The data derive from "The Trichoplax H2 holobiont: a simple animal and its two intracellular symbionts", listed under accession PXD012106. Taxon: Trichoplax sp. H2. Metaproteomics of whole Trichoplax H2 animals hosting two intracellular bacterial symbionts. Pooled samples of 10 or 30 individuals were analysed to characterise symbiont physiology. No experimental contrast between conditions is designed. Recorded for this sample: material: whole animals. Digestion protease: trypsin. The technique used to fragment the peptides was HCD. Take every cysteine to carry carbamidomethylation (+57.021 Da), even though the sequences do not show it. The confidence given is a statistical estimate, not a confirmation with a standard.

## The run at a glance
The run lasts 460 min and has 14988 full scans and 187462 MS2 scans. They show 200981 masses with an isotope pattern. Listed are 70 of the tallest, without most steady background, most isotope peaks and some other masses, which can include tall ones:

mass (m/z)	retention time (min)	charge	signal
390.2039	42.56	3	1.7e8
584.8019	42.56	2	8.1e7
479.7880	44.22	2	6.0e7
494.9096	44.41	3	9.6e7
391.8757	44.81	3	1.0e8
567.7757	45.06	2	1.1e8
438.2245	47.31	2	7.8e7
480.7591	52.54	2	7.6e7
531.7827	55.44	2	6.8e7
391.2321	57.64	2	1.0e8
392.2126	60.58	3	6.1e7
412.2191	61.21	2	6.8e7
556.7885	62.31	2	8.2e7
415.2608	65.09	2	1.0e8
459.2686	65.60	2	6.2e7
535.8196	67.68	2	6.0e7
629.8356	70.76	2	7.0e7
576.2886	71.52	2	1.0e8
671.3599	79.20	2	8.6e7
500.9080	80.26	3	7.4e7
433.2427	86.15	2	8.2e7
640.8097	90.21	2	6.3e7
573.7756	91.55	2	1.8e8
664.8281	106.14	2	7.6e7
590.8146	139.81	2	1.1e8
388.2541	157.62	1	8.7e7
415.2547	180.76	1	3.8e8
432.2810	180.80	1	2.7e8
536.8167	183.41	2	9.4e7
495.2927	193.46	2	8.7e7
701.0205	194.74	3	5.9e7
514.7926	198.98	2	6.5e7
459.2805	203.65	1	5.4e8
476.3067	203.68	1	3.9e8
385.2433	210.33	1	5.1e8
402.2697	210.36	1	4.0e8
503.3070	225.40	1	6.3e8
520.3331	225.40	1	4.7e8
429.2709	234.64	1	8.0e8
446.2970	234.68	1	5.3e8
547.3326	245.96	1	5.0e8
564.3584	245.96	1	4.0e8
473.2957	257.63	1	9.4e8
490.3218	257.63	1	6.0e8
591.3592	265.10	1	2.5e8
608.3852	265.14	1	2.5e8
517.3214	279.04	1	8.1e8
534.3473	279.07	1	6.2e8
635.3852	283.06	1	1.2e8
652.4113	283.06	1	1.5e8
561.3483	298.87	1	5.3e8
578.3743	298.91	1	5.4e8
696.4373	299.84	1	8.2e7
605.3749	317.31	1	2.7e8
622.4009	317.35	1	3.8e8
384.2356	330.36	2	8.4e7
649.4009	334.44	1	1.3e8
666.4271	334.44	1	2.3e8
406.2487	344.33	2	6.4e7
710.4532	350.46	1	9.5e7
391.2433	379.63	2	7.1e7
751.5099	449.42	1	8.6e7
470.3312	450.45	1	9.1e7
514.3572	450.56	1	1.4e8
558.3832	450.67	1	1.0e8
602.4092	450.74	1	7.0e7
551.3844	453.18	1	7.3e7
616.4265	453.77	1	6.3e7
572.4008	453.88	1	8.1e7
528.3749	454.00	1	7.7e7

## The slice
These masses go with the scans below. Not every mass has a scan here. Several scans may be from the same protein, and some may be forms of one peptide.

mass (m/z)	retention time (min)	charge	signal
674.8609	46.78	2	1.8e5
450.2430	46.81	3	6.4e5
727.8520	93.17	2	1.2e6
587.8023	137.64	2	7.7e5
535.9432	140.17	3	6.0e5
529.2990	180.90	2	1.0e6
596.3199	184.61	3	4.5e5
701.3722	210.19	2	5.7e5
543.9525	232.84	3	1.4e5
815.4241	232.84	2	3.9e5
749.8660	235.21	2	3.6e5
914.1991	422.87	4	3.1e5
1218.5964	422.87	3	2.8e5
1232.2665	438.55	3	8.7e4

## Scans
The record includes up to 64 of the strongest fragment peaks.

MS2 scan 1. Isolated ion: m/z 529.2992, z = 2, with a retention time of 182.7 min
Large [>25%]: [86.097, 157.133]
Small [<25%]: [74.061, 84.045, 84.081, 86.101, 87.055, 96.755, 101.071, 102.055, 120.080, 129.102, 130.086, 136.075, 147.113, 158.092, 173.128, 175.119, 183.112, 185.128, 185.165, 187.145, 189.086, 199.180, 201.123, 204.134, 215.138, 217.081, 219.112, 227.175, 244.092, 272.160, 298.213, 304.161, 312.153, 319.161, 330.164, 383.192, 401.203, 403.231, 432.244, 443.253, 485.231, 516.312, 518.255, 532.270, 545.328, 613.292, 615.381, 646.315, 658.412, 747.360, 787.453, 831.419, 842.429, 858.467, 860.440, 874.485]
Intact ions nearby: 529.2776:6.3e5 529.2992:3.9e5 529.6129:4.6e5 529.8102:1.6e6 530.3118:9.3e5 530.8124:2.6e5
Candidates:
  IIALDIDER: secure, 99%
Labelled peaks:
mz,ion
84.045,E-H2O immonium
86.097,L/I immonium
102.055,E immonium
158.092,y1-NH3
175.119,y1
199.180,a2
227.175,b2
298.213,b3
304.161,y2
532.270,y4
831.419,y7
Likely interfering peptide: AISELILDGK, charge 2, m/z 529.81; its peaks: y1 147.113, b2 185.128, y2 204.134, b3 272.160, y3 319.161, b4 401.203, y4 432.244, y5 545.328, y6 658.412, y7 787.453, y8 874.485

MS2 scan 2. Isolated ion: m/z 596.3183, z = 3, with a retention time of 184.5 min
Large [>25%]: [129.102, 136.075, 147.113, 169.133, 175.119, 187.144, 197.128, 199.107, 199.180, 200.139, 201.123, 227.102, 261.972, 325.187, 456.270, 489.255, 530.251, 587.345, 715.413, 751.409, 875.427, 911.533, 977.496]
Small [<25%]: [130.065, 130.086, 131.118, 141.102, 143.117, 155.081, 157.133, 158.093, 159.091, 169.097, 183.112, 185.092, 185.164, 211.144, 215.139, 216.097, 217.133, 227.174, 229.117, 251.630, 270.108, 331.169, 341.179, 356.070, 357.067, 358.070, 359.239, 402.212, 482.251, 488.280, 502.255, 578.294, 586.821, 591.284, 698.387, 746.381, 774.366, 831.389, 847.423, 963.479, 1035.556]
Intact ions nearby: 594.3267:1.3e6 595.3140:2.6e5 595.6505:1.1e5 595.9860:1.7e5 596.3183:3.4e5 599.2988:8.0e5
Candidates:
  RNCVPFTPVQVEAIR at M+1: secure, 99%
Labelled peaks:
mz,ion
158.093,y1-NH3
175.119,y1
216.097,b3++
325.187,int PVQ
359.239,y3
456.270,y8++
488.280,y4
502.255,a4
530.251,b4
587.345,y5
698.387,y6-NH3
715.413,y6
746.381,a6
774.366,b6
847.423,a7
875.427,b7
911.533,y8

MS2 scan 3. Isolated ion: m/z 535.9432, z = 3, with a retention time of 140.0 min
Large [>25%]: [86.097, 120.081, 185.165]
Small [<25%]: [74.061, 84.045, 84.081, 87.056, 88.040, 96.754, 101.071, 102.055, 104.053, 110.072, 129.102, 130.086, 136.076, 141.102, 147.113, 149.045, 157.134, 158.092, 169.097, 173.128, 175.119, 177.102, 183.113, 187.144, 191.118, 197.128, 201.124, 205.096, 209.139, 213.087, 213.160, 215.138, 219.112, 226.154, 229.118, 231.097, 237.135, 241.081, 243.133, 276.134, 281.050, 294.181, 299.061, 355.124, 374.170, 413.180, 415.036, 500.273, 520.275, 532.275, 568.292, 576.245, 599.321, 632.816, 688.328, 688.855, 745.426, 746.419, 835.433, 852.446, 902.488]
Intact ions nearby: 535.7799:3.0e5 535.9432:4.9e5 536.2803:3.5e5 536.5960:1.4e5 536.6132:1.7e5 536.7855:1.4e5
Candidates:
  VIEEGGFEPKPEFK: secure, 99%
Labelled peaks:
mz,ion
74.061,y1++
84.045,E-H2O immonium
84.081,K-NH3 immonium
86.097,L/I immonium
102.055,E immonium
120.081,F immonium
129.102,y1-H2O
130.086,y1-NH3
147.113,y1
177.102,int GF-CO
185.165,a2
205.096,int GF
213.160,b2
215.138,int IE-CO
226.154,int PK
243.133,int IE
294.181,y2
374.170,int FEP
520.275,y4
568.292,y10++
599.321,int PKPEF
632.816,y11++
688.328,y12-H2O++
745.426,y6

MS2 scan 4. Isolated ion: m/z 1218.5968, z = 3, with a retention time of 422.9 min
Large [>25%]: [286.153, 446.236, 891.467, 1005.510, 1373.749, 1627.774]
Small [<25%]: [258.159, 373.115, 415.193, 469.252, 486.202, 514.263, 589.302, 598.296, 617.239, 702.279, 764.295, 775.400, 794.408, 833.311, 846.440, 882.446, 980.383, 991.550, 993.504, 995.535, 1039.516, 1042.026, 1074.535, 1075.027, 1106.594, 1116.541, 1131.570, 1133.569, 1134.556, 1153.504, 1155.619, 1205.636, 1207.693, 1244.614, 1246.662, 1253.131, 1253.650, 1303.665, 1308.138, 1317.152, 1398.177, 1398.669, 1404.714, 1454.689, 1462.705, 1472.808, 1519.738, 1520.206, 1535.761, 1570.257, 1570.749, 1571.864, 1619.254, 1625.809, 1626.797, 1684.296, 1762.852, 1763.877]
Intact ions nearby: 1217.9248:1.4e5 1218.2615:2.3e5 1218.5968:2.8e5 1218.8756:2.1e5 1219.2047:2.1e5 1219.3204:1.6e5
Candidates:
  VWLDTNQYQQDIAN[Deamidated]TVHGAEDVYETFNLLVR at M+1: probable, 85%
  other: outside chance, 15%
Labelled peaks:
mz,ion
258.159,a2
286.153,b2
415.193,int WLD
514.263,b4
991.550,y8
1039.516,y18++
1075.027,y19++
1131.570,y20++
1244.614,y22-NH3++
1253.131,y22++
1308.138,y23-H2O++
1317.152,y23++
1398.669,y24++
1462.705,y25++
1519.738,y26++
1520.206,b26++
1570.257,y27++
1570.749,y27++ iso1
1619.254,y28-NH3++
1625.809,y14
1627.774,y28++
1684.296,y29++
1762.852,y15

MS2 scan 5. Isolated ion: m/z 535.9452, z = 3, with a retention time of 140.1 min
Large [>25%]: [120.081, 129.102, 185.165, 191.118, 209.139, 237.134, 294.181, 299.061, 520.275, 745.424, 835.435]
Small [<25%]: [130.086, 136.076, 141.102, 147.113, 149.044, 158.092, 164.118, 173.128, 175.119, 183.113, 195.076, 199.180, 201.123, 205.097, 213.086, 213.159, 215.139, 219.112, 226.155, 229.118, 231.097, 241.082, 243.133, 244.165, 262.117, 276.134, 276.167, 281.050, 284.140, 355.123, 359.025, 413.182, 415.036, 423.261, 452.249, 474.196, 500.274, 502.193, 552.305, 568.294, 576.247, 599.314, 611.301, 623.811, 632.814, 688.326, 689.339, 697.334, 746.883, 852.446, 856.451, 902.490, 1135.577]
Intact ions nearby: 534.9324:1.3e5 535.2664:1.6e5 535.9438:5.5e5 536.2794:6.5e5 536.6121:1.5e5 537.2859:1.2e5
Same precursor as scan 3 and at about the same time. Recurring here: scan 3's b2, y1, y2, y4, y6, y10++ and y11++.
Candidates:
  VIEEGGFEPKPEFK: secure, 99%
Labelled peaks:
mz,ion
120.081,F immonium
129.102,y1-H2O
130.086,y1-NH3
147.113,y1
185.165,a2
213.159,b2
262.117,int GGF
294.181,y2
452.249,int EPKP
520.275,y4
568.294,y10++
599.314,int PKPEF
623.811,y11-H2O++
632.814,y11++
688.326,y12-H2O++
697.334,y12++
745.424,y6
856.451,y7-H2O
1135.577,y10

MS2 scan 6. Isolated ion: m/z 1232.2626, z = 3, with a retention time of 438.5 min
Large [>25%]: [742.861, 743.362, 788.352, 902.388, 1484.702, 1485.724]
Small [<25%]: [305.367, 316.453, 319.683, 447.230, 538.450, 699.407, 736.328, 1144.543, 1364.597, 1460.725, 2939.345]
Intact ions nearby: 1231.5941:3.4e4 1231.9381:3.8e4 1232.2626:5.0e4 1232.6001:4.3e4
Candidates:
  YDNVLMEEAGQ[Deamidated]ILEIETFIPLMLQNPEDGQSR at M+1: uncertain, 40%
  YDN[Deamidated]VLMEEAGQILEIETFIPLMLQNPEDGQSR at M+1: outside chance, 15%
  other: uncertain, 45%
Labelled peaks under the best match:
mz,ion
447.230,y4
736.328,b6
742.861,y13++
743.362,y13++ iso1
788.352,y7
902.388,y8
1364.597,b12
1484.702,y13

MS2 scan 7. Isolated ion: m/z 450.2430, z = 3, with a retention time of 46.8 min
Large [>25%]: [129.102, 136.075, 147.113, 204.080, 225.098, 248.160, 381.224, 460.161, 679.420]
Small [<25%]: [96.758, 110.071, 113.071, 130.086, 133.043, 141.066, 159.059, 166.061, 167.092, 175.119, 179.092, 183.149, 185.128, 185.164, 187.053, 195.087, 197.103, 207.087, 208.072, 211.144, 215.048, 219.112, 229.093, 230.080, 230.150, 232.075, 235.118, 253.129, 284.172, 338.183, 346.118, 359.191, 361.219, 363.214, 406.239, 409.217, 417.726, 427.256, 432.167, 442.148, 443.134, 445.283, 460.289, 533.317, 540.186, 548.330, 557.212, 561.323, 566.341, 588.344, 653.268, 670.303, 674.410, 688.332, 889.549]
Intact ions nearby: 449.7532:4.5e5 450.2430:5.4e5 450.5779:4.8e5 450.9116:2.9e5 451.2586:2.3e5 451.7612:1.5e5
Candidates:
  CANNPLIGKPHK: secure, 99%
Labelled peaks:
mz,ion
110.071,H immonium
129.102,y1-H2O
130.086,y1-NH3
133.043,a1
147.113,y1
204.080,a2
232.075,b2
284.172,y2
346.118,b3
363.214,y3-H2O
381.224,y3
432.167,a4
442.148,b4-H2O
443.134,b4-NH3
445.283,y8++
460.161,b4
540.186,b5-NH3
557.212,b5
566.341,y5
653.268,b6-NH3
670.303,b6
679.420,y6
Likely interfering peptide: SHIALETK, charge 2, m/z 449.75; its peaks: b2 225.098, y2 248.160, b3 338.183, b4 409.217, y5 561.323, y6 674.410

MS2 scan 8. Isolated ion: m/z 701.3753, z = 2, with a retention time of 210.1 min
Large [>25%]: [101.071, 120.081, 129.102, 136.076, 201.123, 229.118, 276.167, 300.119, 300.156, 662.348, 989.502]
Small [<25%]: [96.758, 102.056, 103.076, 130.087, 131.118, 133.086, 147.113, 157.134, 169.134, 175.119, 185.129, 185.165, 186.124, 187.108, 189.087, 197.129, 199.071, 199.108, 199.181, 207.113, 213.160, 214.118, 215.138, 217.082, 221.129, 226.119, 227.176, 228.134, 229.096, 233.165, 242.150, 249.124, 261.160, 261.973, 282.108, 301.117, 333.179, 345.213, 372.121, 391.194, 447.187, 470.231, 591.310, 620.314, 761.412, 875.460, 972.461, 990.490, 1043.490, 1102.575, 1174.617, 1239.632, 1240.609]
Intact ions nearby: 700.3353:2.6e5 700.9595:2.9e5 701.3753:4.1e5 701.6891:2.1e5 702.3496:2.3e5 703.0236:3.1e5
Candidates:
  DLALNNVASIDTR: probable, 90%
Labelled peaks:
mz,ion
157.134,int LA-CO
175.119,y1
185.129,int LA
186.124,int NV-CO
189.087,int DT-CO
199.071,int DT-H2O
201.123,a2
214.118,int NV
217.082,int DT
228.134,int LN
229.118,b2
276.167,y2
300.156,b3
391.194,y3
591.310,y5
662.348,y6
761.412,y7
875.460,y8
989.502,y9

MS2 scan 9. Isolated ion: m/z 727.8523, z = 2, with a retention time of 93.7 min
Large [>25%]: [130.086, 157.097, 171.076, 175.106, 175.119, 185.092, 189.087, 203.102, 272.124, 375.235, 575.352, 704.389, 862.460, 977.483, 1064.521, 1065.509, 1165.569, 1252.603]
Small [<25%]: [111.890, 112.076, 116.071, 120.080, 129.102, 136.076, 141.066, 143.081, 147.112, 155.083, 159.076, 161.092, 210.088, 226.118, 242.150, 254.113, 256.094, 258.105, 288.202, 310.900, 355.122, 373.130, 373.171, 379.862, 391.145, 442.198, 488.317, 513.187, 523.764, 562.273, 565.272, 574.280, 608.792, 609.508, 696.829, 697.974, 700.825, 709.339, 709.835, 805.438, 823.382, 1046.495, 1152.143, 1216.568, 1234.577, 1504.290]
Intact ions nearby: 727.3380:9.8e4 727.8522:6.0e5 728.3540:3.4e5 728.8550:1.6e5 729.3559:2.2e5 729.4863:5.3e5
Candidates: not identified

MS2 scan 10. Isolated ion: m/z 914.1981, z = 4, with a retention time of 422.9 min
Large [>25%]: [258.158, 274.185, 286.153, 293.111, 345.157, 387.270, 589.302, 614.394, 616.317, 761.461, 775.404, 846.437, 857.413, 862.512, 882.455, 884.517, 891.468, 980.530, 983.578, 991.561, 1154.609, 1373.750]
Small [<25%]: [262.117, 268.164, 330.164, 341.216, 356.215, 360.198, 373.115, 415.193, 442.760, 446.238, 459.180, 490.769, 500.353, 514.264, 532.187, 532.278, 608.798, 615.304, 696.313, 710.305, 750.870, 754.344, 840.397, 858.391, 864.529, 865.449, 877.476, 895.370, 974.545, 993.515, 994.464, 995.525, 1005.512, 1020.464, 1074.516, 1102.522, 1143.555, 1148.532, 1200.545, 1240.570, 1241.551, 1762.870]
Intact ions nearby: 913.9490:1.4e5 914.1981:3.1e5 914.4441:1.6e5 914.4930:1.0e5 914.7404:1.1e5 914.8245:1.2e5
Candidates:
  VWLDTNQYQQDIANTVHGAEDVYETFNLLVR at M+2: probable, 85%
  VWLDTNQYQQDIAN[Deamidated]TVHGAEDVYETFNLLVR at M+1: outside chance, 10%
Labelled peaks under the best match:
mz,ion
258.158,a2
262.117,int FN
274.185,y2
286.153,b2
293.111,int YE
330.164,int LDT
341.216,int NLL
387.270,y3
415.193,int WLD
459.180,int DTNQ
500.353,y4
514.264,b4
614.394,y5
615.304,b5
761.461,y6
840.397,b7-NH3
857.413,b7
862.512,y7
991.561,y8
1020.464,b8
1148.532,b9
1154.609,y9
1240.570,b22-H2O++
1762.870,y15

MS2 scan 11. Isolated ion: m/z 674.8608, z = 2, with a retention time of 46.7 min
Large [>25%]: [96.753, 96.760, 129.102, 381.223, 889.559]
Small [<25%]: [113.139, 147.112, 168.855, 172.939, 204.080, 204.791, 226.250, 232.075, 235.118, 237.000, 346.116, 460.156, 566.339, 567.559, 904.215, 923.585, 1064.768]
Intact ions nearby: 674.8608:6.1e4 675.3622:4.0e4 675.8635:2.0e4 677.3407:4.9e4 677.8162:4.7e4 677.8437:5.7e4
The same neutral mass as scan 7, at another charge and at about the same time. Recurring here: scan 7's b2, b3, b4, y1, y3 and y5.
Candidates:
  CANNPLIGKPHK: secure, 99%
Labelled peaks:
mz,ion
129.102,y1-H2O
147.112,y1
204.080,a2
232.075,b2
346.116,b3
381.223,y3
460.156,b4
566.339,y5
889.559,y8

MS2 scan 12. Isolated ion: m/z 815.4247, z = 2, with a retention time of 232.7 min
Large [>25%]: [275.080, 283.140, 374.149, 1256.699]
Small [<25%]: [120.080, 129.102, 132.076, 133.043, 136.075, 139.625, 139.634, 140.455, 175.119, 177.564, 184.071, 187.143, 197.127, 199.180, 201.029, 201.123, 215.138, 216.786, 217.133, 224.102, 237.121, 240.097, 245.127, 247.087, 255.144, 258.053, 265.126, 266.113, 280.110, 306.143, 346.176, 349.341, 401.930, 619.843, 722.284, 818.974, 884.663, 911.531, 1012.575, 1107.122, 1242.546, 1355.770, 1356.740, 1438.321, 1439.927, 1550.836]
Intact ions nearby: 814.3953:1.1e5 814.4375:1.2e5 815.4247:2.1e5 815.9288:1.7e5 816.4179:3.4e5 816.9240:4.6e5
Candidates:
  NCVPFTPVQVEAIR: probable, 90%
Labelled peaks:
mz,ion
120.080,F immonium
133.043,C(cam) immonium
175.119,y1
197.127,int VP
217.133,int PF-CO
245.127,int PF
247.087,a2
258.053,b2-NH3
275.080,b2
346.176,int PFT
374.149,b3
619.843,y11-H2O++
911.531,y8
1012.575,y9
1256.699,y11
1355.770,y12

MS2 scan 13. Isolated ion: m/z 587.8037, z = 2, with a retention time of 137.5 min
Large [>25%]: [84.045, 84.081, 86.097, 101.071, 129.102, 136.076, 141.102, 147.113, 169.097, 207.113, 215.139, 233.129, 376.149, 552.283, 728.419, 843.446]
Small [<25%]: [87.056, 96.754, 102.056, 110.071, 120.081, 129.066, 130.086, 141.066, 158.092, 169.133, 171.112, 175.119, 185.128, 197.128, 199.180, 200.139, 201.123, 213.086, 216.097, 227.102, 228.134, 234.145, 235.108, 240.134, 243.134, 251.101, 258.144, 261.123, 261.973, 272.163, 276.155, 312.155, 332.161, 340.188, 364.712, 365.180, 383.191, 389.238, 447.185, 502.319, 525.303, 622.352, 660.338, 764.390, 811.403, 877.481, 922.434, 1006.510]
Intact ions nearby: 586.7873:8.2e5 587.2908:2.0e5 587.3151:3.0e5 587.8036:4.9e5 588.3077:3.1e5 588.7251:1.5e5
Candidates:
  APYDPEIIEK: secure, 99%
Labelled peaks:
mz,ion
84.045,E-H2O immonium
84.081,K-NH3 immonium
86.097,L/I immonium
102.056,E immonium
129.102,y1-H2O
130.086,y1-NH3
136.076,Y immonium
141.102,a2
147.113,y1
169.097,b2
213.086,int DP
215.139,int EI-CO
227.102,int PE
233.129,int PY-CO
243.134,int EI
258.144,y2-H2O
261.123,int PY
276.155,y2
332.161,b3
340.188,int PEI
364.712,y6++
376.149,int PYD
389.238,y3
447.185,b4
502.319,y4
552.283,y9++
728.419,y6
843.446,y7
1006.510,y8

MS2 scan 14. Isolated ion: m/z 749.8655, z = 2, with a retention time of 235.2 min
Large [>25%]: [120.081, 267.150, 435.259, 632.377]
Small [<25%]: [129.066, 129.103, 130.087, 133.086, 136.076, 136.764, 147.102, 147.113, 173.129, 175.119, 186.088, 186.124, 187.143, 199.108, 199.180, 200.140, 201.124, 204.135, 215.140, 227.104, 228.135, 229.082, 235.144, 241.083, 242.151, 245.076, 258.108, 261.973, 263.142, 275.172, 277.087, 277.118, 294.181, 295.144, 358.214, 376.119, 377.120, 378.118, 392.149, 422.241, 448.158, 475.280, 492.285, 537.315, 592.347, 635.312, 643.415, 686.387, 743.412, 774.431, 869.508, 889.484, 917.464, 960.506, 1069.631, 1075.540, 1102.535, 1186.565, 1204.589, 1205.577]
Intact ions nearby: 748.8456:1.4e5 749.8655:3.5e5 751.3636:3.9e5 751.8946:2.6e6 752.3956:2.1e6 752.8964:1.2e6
Candidates:
  FFEDAEQPLFAGK: secure, 99%
Labelled peaks:
mz,ion
120.081,F immonium
129.066,int AG
129.103,y1-H2O
130.087,y1-NH3
147.113,y1
186.124,y2-H2O
204.135,y2
245.076,int ED
258.108,int EQ
267.150,a2
275.172,y3
277.118,int FE
295.144,b2
358.214,int PLF
422.241,y4
632.377,y6
743.412,y7-NH3
889.484,y8
960.506,y9
1075.540,y10
1186.565,y11-H2O
1204.589,y11

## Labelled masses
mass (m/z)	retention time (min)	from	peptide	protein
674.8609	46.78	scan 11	CANNPLIGKPHK	RNA helicase aquarius (B3S6F3)
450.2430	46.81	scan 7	CANNPLIGKPHK	RNA helicase aquarius (B3S6F3)
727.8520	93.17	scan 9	unlabelled	-
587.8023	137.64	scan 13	APYDPEIIEK	RNA helicase aquarius (B3S6F3)
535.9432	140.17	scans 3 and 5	VIEEGGFEPKPEFK	RNA helicase aquarius (B3S6F3)
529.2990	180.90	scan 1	IIALDIDER	RNA helicase aquarius (B3S6F3)
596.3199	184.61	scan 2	RNCVPFTPVQVEAIR at M+1	RNA helicase aquarius (B3S6F3)
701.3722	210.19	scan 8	DLALNNVASIDTR	RNA helicase aquarius (B3S6F3)
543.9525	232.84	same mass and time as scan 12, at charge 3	NCVPFTPVQVEAIR	RNA helicase aquarius (B3S6F3)
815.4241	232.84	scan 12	NCVPFTPVQVEAIR	RNA helicase aquarius (B3S6F3)
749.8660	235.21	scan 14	FFEDAEQPLFAGK	RNA helicase aquarius (B3S6F3)
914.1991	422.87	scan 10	VWLDTNQYQQDIANTVHGAEDVYETFNLLVR at M+2	RNA helicase aquarius (B3S6F3)
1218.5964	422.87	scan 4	VWLDTNQYQQDIAN[Deamidated]TVHGAEDVYETFNLLVR at M+1	RNA helicase aquarius (B3S6F3)
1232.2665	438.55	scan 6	YDNVLMEEAGQ[Deamidated]ILEIETFIPLMLQNPEDGQSR at M+1 (only a guess)	RNA helicase aquarius (B3S6F3), if the peptide is right

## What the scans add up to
- Scans 1, 2, 3, 4, 5, 7, 8, 10, 11, 12, 13 and 14: 9 peptides of RNA helicase aquarius (TRIADDRAFT_30088, B3S6F3, Trichoplax adhaerens). These scans cover residues 30-39, 337-349, 593-606, 614-644, 772-786, 841-849, 949-961 and 1221-1232 of its 1356 residues. Scan 6 may belong here too.